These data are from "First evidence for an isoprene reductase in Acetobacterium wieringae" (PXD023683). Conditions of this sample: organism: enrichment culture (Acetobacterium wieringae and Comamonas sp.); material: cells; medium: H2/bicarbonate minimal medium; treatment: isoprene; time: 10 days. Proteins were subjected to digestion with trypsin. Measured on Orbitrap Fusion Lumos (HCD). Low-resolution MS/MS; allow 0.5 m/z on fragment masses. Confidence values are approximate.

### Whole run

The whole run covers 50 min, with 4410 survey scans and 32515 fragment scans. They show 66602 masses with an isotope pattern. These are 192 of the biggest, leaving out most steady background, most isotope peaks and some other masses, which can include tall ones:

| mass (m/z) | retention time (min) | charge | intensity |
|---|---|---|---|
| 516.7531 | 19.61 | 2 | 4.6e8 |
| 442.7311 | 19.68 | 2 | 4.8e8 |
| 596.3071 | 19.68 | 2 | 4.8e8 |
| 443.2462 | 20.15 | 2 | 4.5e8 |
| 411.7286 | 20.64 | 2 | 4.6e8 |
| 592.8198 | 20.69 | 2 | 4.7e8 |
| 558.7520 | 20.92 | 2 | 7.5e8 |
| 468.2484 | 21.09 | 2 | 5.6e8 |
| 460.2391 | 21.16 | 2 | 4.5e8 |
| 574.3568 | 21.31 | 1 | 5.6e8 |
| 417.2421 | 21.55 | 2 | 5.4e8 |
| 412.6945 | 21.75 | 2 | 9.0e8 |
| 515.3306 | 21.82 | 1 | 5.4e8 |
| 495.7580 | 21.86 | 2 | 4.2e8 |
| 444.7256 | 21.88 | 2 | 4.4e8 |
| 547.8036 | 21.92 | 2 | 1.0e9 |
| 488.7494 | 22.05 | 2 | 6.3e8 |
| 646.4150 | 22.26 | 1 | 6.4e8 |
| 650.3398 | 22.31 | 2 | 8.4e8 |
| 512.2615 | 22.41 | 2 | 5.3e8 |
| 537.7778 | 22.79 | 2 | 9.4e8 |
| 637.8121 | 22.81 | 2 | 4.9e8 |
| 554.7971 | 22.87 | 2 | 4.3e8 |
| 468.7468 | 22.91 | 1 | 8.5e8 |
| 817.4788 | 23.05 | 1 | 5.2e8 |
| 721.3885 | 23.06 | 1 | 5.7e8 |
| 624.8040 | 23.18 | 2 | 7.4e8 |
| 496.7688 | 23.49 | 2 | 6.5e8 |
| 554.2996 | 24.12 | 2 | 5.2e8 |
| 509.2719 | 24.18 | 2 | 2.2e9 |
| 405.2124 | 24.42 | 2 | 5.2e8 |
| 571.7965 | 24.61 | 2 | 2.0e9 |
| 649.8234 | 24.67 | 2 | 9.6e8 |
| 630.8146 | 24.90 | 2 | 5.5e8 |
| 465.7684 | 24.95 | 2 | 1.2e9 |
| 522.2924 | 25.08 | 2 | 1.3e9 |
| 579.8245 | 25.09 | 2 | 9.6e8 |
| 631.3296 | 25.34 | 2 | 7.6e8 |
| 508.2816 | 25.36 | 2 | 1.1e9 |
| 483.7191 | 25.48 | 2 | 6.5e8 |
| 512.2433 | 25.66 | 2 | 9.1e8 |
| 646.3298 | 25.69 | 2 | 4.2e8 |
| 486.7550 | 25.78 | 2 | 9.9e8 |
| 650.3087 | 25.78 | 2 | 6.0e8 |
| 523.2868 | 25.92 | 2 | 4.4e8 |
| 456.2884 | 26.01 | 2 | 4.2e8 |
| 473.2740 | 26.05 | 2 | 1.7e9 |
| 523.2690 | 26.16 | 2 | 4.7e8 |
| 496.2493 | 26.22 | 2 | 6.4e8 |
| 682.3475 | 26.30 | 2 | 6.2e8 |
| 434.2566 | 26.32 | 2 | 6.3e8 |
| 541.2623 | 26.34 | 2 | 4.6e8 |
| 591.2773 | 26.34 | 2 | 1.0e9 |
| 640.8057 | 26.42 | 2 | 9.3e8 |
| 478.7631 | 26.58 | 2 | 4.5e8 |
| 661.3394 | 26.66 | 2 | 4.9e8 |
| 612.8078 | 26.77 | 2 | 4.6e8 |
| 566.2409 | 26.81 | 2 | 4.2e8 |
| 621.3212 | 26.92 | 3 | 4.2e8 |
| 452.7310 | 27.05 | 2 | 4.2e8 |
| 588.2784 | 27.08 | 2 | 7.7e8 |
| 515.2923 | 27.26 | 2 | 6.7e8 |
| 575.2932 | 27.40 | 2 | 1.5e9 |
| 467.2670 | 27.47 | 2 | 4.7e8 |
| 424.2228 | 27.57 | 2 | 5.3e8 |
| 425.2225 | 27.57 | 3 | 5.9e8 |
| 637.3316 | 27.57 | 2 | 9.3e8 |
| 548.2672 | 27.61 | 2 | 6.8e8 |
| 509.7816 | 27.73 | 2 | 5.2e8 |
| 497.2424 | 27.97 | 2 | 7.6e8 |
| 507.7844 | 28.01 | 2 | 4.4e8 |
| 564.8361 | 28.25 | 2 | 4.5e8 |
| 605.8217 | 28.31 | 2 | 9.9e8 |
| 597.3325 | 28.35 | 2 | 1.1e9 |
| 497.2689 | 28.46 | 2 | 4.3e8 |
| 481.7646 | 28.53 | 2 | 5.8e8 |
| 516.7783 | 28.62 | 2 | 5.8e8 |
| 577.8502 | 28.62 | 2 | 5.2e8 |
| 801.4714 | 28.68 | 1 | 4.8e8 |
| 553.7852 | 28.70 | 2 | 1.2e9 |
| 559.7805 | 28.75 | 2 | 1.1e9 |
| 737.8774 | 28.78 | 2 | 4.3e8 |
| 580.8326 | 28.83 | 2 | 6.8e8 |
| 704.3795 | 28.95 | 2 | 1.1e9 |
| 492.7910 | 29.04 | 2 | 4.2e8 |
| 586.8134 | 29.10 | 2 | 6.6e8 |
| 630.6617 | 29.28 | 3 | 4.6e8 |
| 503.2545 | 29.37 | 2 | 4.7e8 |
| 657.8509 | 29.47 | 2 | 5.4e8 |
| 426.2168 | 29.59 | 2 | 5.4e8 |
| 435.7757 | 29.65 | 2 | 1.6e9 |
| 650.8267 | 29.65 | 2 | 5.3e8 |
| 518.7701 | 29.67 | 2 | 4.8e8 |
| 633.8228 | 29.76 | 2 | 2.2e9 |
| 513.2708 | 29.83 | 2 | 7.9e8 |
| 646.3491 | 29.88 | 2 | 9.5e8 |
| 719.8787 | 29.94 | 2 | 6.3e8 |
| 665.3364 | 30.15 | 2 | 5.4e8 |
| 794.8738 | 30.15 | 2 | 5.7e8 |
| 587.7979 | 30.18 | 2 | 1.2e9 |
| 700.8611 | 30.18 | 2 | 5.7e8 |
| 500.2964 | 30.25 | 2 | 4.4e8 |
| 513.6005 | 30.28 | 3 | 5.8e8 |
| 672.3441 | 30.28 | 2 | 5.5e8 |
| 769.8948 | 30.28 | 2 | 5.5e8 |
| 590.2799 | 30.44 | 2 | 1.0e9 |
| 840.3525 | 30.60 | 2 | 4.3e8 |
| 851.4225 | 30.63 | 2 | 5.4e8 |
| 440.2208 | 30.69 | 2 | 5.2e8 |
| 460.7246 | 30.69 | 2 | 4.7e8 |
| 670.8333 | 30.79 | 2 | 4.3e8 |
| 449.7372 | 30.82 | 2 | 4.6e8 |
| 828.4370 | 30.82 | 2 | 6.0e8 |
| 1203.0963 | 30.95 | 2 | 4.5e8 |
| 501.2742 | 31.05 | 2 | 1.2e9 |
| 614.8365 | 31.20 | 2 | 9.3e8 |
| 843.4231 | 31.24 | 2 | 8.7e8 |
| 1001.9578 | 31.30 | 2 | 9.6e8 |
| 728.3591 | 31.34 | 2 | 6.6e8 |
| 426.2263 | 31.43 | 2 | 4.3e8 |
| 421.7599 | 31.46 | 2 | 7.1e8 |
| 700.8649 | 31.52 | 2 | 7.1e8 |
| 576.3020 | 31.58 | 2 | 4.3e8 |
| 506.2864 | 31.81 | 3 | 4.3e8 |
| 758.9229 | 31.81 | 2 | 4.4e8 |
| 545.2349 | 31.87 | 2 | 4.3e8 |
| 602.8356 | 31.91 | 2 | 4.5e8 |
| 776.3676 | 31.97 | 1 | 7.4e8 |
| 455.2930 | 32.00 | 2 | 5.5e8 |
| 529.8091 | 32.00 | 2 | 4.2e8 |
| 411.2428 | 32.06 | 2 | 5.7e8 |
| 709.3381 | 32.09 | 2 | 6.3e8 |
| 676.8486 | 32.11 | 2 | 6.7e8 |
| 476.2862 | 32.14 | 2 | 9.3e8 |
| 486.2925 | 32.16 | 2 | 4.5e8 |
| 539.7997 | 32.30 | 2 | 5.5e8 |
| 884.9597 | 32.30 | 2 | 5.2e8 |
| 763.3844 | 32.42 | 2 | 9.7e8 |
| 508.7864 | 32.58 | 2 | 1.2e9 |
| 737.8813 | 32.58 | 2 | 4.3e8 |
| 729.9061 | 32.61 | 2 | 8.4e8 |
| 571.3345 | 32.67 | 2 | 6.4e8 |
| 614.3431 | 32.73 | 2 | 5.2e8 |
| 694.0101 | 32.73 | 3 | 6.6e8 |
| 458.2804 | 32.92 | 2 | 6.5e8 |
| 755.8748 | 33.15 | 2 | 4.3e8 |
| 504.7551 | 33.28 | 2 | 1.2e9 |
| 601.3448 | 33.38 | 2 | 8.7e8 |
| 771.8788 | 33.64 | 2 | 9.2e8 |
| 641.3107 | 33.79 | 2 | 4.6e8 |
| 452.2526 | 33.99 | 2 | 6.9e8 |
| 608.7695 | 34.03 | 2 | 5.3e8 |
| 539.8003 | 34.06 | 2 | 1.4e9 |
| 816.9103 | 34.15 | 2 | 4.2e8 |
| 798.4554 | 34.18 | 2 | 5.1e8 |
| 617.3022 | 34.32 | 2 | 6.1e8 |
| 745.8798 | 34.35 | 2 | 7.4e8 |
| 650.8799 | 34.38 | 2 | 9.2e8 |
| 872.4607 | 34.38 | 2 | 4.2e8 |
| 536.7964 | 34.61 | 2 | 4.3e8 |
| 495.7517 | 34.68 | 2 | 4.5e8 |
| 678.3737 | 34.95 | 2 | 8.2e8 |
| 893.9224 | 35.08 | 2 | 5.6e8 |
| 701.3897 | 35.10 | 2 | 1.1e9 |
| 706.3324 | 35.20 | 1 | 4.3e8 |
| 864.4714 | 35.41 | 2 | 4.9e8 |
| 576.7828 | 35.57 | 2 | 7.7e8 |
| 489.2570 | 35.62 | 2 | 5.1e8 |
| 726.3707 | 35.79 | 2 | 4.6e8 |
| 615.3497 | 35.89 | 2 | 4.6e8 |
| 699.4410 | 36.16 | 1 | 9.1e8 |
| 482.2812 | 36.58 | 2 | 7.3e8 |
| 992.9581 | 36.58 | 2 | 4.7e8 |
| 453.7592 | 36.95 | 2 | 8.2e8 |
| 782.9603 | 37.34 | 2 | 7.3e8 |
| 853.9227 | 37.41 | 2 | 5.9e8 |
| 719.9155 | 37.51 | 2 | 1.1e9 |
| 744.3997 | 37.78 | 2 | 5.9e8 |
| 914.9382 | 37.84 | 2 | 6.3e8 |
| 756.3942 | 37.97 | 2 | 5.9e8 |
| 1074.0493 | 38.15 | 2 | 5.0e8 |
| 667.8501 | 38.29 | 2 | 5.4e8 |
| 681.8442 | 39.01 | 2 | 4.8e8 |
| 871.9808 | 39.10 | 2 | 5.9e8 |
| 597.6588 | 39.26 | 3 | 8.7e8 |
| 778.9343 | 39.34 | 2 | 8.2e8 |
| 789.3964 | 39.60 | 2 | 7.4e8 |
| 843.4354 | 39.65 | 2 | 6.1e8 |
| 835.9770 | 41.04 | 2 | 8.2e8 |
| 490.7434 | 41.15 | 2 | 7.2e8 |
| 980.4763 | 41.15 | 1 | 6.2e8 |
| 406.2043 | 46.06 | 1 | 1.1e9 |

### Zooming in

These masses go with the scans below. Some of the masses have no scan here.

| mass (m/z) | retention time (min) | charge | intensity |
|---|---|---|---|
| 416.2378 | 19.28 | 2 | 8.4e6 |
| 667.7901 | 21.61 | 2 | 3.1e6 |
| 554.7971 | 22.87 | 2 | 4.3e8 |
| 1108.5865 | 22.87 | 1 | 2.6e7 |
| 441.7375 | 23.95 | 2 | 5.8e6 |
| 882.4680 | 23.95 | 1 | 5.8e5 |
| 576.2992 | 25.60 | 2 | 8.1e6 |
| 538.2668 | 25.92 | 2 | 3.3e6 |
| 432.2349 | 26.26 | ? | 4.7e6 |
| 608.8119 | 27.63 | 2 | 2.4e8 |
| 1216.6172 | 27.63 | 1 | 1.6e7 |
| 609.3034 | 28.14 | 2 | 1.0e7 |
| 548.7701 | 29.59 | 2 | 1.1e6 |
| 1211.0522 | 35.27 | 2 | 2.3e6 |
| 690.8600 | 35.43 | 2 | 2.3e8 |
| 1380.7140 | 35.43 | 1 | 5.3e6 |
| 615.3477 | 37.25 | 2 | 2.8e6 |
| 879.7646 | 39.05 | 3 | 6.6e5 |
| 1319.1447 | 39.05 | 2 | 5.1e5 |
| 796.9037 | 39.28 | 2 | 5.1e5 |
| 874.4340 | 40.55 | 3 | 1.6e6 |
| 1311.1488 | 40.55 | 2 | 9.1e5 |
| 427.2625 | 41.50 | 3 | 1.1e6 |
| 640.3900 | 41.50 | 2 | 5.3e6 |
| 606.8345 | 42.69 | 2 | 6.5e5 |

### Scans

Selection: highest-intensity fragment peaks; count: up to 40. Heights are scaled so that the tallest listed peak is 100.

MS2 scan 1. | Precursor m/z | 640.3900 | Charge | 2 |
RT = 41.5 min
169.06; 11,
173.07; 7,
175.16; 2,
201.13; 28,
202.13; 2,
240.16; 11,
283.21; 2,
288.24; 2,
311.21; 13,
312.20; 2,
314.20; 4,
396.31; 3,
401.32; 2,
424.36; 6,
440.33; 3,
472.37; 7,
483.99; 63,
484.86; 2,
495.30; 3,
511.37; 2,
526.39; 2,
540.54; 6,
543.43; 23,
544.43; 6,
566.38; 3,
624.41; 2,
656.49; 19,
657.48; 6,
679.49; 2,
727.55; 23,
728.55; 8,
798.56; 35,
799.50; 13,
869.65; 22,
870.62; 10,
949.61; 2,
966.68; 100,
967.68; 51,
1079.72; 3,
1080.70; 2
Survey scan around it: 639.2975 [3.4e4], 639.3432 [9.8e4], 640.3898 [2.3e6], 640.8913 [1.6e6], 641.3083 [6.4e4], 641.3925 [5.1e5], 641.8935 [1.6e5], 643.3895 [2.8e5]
Ion assignments: 966.68 = y10, 483.99 = y10^2, 967.68 = y10+i, 798.56 = y8, 201.13 = b2, 727.55 = y7, 543.43 = y5, 869.65 = y9, 656.49 = y6, 799.50 = y8+i, 870.62 = y9+i, 728.55 = y7+i, 173.07 = a2, 472.37 = y4, 544.43 = y5+i, 540.54 = y11^2, 657.48 = y6+i, 314.20 = b3, 1079.72 = y11, 401.32 = y3, 175.16 = y1, 1080.70 = y11+i, 288.24 = y2, 949.61 = y10-NH3, 624.41 = b7, 526.39 = y5-NH3
Ranking:
- AEIPAAAIAAIIR (0.99)

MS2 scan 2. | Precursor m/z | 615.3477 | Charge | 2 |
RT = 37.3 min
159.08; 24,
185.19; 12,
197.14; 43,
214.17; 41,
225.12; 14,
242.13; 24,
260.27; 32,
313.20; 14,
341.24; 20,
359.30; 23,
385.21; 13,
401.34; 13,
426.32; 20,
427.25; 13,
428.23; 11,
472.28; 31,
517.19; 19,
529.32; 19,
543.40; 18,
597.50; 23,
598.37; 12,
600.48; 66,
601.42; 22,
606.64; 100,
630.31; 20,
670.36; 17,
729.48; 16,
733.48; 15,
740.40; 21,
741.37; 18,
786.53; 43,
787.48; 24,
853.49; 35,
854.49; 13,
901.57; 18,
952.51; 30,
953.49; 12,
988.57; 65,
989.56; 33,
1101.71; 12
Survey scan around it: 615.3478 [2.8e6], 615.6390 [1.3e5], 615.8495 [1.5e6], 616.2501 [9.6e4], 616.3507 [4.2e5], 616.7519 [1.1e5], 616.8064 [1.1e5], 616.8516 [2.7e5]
Ion assignments: 606.64 = precursor-H2O^2, 600.48 = y6, 988.57 = y9, 786.53 = y7, 214.17 = a2, 853.49 = b8-H2O, 989.56 = y9+i, 260.27 = y2, 472.28 = y4, 952.51 = b9-H2O, 242.13 = b2, 159.08 = imm(W), 787.48 = y7+i, 359.30 = y3, 601.42 = y6+i, 740.40 = b7-H2O, 341.24 = y3-H2O, 630.31 = b5, 426.32 = b4-H2O, 901.57 = y8, 543.40 = y5, 670.36 = b6-NH3, 225.12 = b2-NH3, 854.49 = b8-H2O+i, 1101.71 = y10
Ranking:
- QLSDWGAIVIK (0.99)

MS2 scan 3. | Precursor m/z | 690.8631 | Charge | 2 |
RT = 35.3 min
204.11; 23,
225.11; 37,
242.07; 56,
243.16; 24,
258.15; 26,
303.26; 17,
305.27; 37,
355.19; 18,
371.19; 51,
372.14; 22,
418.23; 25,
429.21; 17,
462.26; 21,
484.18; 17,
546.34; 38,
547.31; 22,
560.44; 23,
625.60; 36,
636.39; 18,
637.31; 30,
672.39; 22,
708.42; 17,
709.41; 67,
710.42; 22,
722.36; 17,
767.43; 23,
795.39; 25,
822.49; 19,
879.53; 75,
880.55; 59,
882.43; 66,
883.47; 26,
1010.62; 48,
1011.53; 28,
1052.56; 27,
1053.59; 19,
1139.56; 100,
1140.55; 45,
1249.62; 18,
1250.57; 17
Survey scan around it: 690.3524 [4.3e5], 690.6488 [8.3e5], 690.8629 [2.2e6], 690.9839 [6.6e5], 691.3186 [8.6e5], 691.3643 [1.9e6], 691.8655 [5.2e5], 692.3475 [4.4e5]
Ion assignments: 1139.56 = y11, 879.53 = y9, 709.41 = y7, 242.07 = b2, 371.19 = b3, 1010.62 = y10, 1140.55 = y11+i, 546.34 = y6, 305.27 = y3, 225.11 = b2-NH3, 1011.53 = y10+i, 418.23 = y4, 204.11 = y2, 672.39 = b6, 710.42 = y7+i, 822.49 = y8, 355.19 = y7^2, 1249.62 = y12-H2O, 484.18 = b4-H2O
Ranking:
- LQEMGLYGAITGK (0.99)

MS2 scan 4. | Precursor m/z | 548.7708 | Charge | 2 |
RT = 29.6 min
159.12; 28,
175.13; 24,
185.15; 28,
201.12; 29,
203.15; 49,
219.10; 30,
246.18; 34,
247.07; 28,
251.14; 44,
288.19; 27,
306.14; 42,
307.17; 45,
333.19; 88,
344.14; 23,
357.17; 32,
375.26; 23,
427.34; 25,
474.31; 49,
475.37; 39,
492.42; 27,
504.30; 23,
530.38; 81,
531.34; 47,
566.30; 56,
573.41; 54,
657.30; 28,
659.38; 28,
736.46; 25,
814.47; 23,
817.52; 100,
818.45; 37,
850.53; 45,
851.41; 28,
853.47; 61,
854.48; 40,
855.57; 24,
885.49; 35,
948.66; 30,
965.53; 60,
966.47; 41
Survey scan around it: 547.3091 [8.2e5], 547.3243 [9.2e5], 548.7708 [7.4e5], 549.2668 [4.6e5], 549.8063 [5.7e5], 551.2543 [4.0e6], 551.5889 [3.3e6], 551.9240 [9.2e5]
Ion assignments: nothing assigned
Ranking: no peptide assigned

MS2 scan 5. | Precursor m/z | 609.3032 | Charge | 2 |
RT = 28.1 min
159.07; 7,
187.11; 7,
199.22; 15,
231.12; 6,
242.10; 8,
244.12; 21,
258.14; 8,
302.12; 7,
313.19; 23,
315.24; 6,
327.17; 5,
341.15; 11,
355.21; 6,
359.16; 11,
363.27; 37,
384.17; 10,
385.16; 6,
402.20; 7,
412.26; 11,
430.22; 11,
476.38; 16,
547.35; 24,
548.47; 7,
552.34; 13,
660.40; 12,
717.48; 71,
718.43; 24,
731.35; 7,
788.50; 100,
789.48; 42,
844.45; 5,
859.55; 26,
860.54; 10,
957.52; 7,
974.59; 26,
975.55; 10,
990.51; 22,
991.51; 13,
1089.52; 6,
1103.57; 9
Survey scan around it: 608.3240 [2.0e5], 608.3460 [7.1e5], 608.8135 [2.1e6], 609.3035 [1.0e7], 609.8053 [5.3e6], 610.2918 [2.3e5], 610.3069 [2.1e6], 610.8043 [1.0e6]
Ion assignments: 788.50 = y8, 717.48 = y7, 789.48 = y8+i, 363.27 = y3, 974.59 = y10, 859.55 = y9, 718.43 = y7+i, 547.35 = y5, 244.12 = b3, 476.38 = y4, 660.40 = y6, 359.16 = b4, 430.22 = b5, 412.26 = b5-H2O, 341.15 = b4-H2O, 860.54 = y9+i, 975.55 = y10+i, 258.14 = y2-H2O, 402.20 = a5, 548.47 = y5+i, 957.52 = y10-NH3, 1089.52 = y11
Ranking:
- AGDN(+0.98)AAGLAISEK (0.99)

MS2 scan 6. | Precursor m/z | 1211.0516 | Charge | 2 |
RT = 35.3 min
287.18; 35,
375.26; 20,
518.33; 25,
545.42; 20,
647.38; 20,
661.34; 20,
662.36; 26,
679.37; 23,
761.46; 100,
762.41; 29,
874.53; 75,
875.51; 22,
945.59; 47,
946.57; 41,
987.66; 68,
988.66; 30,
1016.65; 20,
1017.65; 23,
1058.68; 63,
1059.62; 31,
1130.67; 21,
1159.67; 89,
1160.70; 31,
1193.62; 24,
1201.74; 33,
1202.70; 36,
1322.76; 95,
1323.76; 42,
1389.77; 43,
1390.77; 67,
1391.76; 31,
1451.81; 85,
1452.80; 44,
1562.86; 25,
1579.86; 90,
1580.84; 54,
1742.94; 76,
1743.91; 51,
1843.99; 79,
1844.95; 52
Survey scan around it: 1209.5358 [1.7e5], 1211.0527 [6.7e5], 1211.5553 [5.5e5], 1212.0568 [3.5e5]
Ion assignments: 761.46 = y6, 1322.76 = y11, 1579.86 = y13, 1159.67 = y10, 1451.81 = y12, 1843.99 = y15, 1742.94 = y14, 874.53 = y7, 987.66 = y8, 1058.68 = y9, 1580.84 = y13+i, 1844.95 = y15+i, 1743.91 = y14+i, 1452.80 = y12+i, 1323.76 = y11+i, 287.18 = b3, 1201.74 = precursor-H2O^2, 1160.70 = y10+i, 1059.62 = y9+i, 988.66 = y8+i, 762.41 = y6+i, 662.36 = b6-NH3, 518.33 = y4, 1562.86 = y13-NH3, 679.37 = b6, 875.51 = y7+i, 647.38 = y5, 661.34 = b6-H2O
Ranking:
- NGDYQTYQEYTALINEQSQR (0.99)

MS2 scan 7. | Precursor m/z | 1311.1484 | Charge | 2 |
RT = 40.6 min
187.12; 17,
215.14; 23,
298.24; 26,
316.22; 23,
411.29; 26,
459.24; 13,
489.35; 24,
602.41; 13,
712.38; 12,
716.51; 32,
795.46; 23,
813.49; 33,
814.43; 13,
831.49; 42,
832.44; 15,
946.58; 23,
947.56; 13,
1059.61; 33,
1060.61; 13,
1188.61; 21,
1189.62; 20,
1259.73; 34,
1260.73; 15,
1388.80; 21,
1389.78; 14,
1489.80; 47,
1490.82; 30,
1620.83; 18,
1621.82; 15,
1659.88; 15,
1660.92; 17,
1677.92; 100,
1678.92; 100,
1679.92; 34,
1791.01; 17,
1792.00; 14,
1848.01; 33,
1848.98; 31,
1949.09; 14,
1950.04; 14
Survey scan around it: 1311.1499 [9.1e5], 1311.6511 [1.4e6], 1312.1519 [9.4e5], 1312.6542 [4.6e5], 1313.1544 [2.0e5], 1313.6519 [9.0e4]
Ion assignments: 1677.92 = y16, 1678.92 = y16+i, 1489.80 = y14, 831.49 = y8 or b8, 1259.73 = y12, 1848.01 = y18, 813.49 = b8-H2O, 1059.61 = y10, 716.51 = y7, 1848.98 = y18+i, 1490.82 = y14+i, 411.29 = b4-H2O, 298.24 = b3-H2O, 489.35 = y5, 215.14 = b2, 946.58 = y9, 316.22 = b3, 1388.80 = y13, 1188.61 = y11, 1620.83 = y15, 1660.92 = y16-NH3, 187.12 = a2, 1791.01 = y17, 1621.82 = y15+i, 1260.73 = y12+i, 1659.88 = y16-H2O, 1389.78 = y13+i, 1950.04 = y19+i, 1792.00 = y17+i, 1949.09 = y19, 814.43 = b8-H2O+i, 1060.61 = y10+i, 602.41 = y6, 947.56 = y9+i
Ranking:
- TLTIEDTGIGMTEAELDDNLGTIAK (0.99)

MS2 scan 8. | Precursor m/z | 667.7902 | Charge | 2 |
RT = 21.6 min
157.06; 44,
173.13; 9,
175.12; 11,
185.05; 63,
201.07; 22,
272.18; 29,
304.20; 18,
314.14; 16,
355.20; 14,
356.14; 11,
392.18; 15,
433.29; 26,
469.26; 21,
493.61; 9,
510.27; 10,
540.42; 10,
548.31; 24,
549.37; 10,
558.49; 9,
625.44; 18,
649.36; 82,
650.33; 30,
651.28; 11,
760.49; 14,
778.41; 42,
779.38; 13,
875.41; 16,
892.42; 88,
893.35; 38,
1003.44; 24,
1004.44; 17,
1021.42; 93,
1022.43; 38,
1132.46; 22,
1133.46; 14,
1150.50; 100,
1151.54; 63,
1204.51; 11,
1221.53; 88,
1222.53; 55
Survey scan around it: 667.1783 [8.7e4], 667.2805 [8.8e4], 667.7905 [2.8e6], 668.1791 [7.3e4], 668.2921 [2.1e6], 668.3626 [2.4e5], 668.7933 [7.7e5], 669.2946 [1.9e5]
Ion assignments: 1150.50 = y9, 1021.42 = y8, 892.42 = y7, 1221.53 = y10, 649.36 = y5, 185.05 = b2, 1151.54 = y9+i, 1222.53 = y10+i, 157.06 = a2 or y1-H2O, 778.41 = y6, 893.35 = y7+i, 1022.43 = y8+i, 650.33 = y5+i, 433.29 = y3, 1003.44 = y8-H2O or a9, 548.31 = y4, 1132.46 = y9-H2O or a10, 304.20 = y2, 875.41 = y7-NH3, 314.14 = b3, 779.38 = y6+i, 1204.51 = y10-NH3, 175.12 = y1, 549.37 = y4+i
Ranking:
- IAEENETDEER (0.99)

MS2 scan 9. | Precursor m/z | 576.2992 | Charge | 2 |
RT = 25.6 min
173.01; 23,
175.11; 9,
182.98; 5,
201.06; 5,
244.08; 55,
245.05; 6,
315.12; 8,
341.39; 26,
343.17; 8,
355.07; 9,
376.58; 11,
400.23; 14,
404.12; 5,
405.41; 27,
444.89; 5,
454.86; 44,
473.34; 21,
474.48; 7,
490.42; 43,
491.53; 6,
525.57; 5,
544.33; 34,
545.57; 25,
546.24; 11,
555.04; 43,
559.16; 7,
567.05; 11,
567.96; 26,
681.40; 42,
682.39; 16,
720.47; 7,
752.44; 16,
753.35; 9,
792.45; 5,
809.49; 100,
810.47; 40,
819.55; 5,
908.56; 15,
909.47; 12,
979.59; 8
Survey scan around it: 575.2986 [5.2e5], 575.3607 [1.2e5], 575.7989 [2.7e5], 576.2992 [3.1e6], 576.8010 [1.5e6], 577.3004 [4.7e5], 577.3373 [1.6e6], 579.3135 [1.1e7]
Ion assignments: 809.49 = y8, 244.08 = b2, 454.86 = y9^2, 490.42 = y10^2, 681.40 = y6, 810.47 = y8+i, 544.33 = y5, 405.41 = y8^2, 341.39 = y6^2, 173.01 = b1, 473.34 = y4, 682.39 = y6+i, 752.44 = y7, 908.56 = y9, 400.23 = b4, 175.11 = y1, 753.35 = y7+i, 343.17 = b3, 979.59 = y10, 315.12 = a3, 474.48 = y4+i, 792.45 = y8-NH3
Ranking:
- (+43.01)-EAVGAHAANIR (0.90)

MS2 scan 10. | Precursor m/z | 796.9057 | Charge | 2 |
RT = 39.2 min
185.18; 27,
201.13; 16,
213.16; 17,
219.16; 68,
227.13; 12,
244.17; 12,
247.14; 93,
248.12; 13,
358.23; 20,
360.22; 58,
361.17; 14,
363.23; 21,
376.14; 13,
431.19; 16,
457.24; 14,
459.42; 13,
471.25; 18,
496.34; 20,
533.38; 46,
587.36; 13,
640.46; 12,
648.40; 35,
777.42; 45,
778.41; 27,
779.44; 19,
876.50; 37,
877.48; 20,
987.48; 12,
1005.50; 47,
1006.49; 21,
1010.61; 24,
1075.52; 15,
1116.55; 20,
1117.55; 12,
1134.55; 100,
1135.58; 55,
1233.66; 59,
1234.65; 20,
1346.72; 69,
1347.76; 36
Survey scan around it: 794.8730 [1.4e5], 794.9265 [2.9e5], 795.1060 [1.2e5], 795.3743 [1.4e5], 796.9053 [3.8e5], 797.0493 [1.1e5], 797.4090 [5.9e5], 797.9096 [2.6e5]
Ion assignments: 1134.55 = y10, 247.14 = b2, 1346.72 = y12, 219.16 = a2, 1233.66 = y11, 360.22 = b3, 1135.58 = y10+i, 1005.50 = y9, 533.38 = y5, 777.42 = y7, 876.50 = y8, 1347.76 = y12+i, 648.40 = y6, 778.41 = y7+i, 363.23 = y3, 1006.49 = y9+i, 1234.65 = y11+i, 1116.55 = y10-H2O, 877.48 = y8+i, 361.17 = b3+i, 459.42 = b4, 244.17 = y2-H2O, 987.48 = y9-H2O
Ranking:
- FVLVEEVEDGLTDK (0.99)

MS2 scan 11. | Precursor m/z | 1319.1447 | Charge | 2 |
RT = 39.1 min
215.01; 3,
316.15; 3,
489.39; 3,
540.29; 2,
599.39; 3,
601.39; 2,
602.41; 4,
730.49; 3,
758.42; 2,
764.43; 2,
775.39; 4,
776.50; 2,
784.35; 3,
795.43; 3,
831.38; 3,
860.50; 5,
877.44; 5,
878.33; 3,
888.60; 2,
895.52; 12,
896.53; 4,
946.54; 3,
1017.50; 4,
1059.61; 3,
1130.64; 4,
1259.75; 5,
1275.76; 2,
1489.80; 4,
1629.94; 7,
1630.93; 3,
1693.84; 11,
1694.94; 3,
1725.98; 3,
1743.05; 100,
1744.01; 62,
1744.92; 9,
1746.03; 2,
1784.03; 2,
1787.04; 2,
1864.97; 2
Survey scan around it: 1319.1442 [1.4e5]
Compared with scan 7, this peptide measures about 15.99 Da heavier. The peaks in common include scan 7's b3, y5, y6, y9, y10 and y14. Shifted by that mass: that scan's y16 to 1693.84.
Ion assignments: 1693.84 = y16, 602.41 = y6, 1489.80 = y14, 1130.64 = b11-H2O, 316.15 = b3, 489.39 = y5, 1694.94 = y16+i, 946.54 = y9, 1059.61 = y10, 540.29 = b5-H2O
Ranking:
- TLTIEDTGIGM(+15.99)TEAELDDNLGTIAK (0.90)

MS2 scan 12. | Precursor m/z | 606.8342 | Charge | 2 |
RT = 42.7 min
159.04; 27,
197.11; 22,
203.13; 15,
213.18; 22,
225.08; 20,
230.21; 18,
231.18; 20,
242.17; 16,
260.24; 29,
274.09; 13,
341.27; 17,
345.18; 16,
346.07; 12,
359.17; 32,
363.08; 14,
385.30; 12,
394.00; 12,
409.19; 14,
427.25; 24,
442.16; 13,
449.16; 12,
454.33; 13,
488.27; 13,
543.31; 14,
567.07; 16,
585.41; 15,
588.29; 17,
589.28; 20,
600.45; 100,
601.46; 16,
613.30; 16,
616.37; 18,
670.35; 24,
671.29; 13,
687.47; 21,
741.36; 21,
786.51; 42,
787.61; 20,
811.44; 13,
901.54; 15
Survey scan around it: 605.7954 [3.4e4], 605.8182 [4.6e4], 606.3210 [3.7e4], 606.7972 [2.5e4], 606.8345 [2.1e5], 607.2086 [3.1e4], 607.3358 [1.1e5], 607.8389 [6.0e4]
Against scan 2, the neutral mass is about 17.03 Da lighter. Shared peaks include that scan's y2, y3, y5, y6, y7 and y8. Shifted by that mass: that scan's b2 to 225.08, b5 to 613.30.
Ion assignments: 600.45 = y6, 786.51 = y7, 359.17 = y3, 260.24 = y2, 159.04 = imm(W), 427.25 = b4, 670.35 = b6, 197.11 = a2, 741.36 = b7, 787.61 = y7+i, 225.08 = b2, 341.27 = y3-H2O, 613.30 = b5, 601.46 = y6+i, 242.17 = y2-H2O, 901.54 = y8, 409.19 = b4-H2O, 543.31 = y5, 671.29 = b6+i, 454.33 = y4-H2O, 394.00 = y7^2
Ranking:
- (-17.03)-QLSDWGAIVIK (0.99)

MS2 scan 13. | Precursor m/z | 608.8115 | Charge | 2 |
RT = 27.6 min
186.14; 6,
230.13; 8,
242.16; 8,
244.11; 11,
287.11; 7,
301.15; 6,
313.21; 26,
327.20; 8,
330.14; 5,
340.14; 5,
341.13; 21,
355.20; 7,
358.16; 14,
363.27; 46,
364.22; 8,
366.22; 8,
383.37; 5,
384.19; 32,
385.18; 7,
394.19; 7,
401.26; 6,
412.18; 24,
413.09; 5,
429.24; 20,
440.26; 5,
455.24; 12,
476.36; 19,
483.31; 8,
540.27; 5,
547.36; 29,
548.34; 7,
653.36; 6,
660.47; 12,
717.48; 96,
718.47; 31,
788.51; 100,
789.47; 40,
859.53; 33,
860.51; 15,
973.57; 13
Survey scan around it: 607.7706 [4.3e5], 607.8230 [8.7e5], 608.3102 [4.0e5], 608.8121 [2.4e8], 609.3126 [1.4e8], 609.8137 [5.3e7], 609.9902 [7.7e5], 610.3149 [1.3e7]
Compared with scan 5, this peptide measures about 0.98 Da lighter. The peaks in common include that scan's b3, y3, y4, y5, y6, y7, y8 and y9.
Ion assignments: 788.51 = y8, 717.48 = y7, 363.27 = y3, 789.47 = y8+i, 859.53 = y9, 718.47 = y7+i, 547.36 = y5, 412.18 = b5-NH3, 341.13 = b4-NH3, 429.24 = b5, 476.36 = y4, 860.51 = y9+i, 358.16 = b4, 973.57 = y10, 660.47 = y6, 244.11 = b3, 364.22 = y3+i, 483.31 = b6-NH3, 548.34 = y5+i, 401.26 = a5, 653.36 = b8-NH3, 413.09 = b5-NH3+i, 540.27 = b7-NH3, 340.14 = b4-H2O, 330.14 = a4
Ranking:
- AGDNAAGLAISEK (0.99)

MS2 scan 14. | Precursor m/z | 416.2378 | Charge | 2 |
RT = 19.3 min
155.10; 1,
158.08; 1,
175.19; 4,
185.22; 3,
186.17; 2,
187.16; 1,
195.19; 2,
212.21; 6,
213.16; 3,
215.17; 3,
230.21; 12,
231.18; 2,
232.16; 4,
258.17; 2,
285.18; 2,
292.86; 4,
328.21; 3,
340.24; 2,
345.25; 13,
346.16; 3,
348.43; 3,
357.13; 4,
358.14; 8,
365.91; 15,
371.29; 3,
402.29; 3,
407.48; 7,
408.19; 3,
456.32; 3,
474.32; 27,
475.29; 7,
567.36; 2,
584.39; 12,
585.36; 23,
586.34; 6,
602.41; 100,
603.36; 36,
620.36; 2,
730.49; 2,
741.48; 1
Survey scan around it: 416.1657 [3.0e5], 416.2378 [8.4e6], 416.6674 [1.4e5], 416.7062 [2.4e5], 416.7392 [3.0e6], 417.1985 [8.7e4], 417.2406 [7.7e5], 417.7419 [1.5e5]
Ion assignments: 602.41 = y5, 603.36 = y5+i, 474.32 = y4, 585.36 = y5-NH3, 365.91 = y6^2, 345.25 = y3, 230.21 = b2, 584.39 = y5-H2O, 358.14 = b3, 475.29 = y4+i, 407.48 = precursor-H2O^2, 586.34 = y5-NH3+i, 212.21 = b2-H2O, 232.16 = y2, 175.19 = y1, 456.32 = y4-H2O, 215.17 = y2-NH3, 328.21 = y3-NH3, 730.49 = y6, 340.24 = b3-H2O
Ranking:
- TKQEIGR (0.99)

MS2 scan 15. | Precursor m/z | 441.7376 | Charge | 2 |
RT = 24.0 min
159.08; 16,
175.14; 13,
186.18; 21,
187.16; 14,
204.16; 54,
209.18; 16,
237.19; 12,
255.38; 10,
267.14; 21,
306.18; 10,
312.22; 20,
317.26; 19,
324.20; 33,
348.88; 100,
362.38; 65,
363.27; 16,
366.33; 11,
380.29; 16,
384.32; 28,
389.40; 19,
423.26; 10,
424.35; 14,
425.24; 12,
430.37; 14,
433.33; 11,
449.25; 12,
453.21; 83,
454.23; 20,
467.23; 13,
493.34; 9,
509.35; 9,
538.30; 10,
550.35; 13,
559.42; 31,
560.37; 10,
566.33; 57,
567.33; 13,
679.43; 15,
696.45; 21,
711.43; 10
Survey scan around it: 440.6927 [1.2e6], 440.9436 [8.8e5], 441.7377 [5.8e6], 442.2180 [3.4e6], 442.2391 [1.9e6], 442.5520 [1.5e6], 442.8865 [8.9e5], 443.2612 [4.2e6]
Ion assignments: 348.88 = y6^2, 453.21 = b4, 566.33 = b5, 204.16 = y2, 324.20 = b3, 559.42 = y5, 384.32 = y7^2, 696.45 = y6, 186.18 = y2-H2O, 454.23 = b4+i, 317.26 = y3, 159.08 = a2, 679.43 = b6, 430.37 = y4, 567.33 = b5+i, 560.37 = y5+i, 538.30 = a5, 306.18 = b3-H2O
Ranking:
- DAHEIIGK (0.99)

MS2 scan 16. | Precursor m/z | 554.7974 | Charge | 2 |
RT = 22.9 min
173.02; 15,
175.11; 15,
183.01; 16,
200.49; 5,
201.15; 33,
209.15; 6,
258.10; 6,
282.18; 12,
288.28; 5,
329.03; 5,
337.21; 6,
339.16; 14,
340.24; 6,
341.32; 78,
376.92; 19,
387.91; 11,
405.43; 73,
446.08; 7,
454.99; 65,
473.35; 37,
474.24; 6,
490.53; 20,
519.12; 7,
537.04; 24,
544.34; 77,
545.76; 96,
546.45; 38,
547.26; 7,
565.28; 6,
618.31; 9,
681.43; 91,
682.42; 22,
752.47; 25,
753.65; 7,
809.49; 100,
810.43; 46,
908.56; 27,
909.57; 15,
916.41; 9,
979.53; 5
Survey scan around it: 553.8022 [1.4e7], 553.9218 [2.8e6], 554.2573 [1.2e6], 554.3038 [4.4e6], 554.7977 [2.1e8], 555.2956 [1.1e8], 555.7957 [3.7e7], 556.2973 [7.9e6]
Compared with scan 9, the neutral mass is about 43.00 Da lighter. Shared peaks include that scan's y6^2, y7, y8, y8^2, y9, y9^2, y10 and y10^2. Shifted by that mass: scan 9's b2 to 201.15.
Ion assignments: 809.49 = y8, 545.76 = precursor-H2O^2, 681.43 = y6, 341.32 = y6^2, 544.34 = y5, 405.43 = y8^2, 454.99 = y9^2, 810.43 = y8+i, 473.35 = y4, 201.15 = b2, 908.56 = y9, 752.47 = y7, 682.42 = y6+i, 490.53 = y10^2, 376.92 = y7^2, 183.01 = b2-H2O, 175.11 = y1, 173.02 = a2, 909.57 = y9+i, 339.16 = b4-H2O, 282.18 = b3-H2O, 618.31 = b7-H2O, 916.41 = b10-H2O, 753.65 = y7+i, 474.24 = y4+i, 565.28 = b6, 979.53 = y10, 288.28 = y2
Ranking:
- EAVGAHAANIR (0.99)

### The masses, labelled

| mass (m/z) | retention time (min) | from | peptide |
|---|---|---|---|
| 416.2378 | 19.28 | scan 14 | TKQEIGR |
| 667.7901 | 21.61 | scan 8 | IAEENETDEER |
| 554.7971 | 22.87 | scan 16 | EAVGAHAANIR |
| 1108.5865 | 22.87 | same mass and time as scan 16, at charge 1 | EAVGAHAANIR |
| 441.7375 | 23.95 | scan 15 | DAHEIIGK |
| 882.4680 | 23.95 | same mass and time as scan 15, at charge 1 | DAHEIIGK |
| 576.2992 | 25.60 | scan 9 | (+43.01)-EAVGAHAANIR |
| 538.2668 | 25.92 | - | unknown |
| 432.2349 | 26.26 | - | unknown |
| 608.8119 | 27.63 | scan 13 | AGDNAAGLAISEK |
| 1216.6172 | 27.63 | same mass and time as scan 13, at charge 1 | AGDNAAGLAISEK |
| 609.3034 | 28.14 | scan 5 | AGDN(+0.98)AAGLAISEK |
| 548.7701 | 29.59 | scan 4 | unknown |
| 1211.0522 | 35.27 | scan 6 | NGDYQTYQEYTALINEQSQR |
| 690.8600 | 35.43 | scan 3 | LQEMGLYGAITGK |
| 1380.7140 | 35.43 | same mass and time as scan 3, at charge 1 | LQEMGLYGAITGK |
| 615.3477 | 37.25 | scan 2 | QLSDWGAIVIK |
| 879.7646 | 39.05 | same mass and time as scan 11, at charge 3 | TLTIEDTGIGM(+15.99)TEAELDDNLGTIAK |
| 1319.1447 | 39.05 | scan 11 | TLTIEDTGIGM(+15.99)TEAELDDNLGTIAK |
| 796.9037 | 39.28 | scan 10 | FVLVEEVEDGLTDK |
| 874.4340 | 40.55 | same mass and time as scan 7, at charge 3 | TLTIEDTGIGMTEAELDDNLGTIAK |
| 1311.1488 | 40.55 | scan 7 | TLTIEDTGIGMTEAELDDNLGTIAK |
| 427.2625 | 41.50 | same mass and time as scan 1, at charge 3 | AEIPAAAIAAIIR |
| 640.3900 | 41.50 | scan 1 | AEIPAAAIAAIIR |
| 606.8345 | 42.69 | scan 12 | (-17.03)-QLSDWGAIVIK |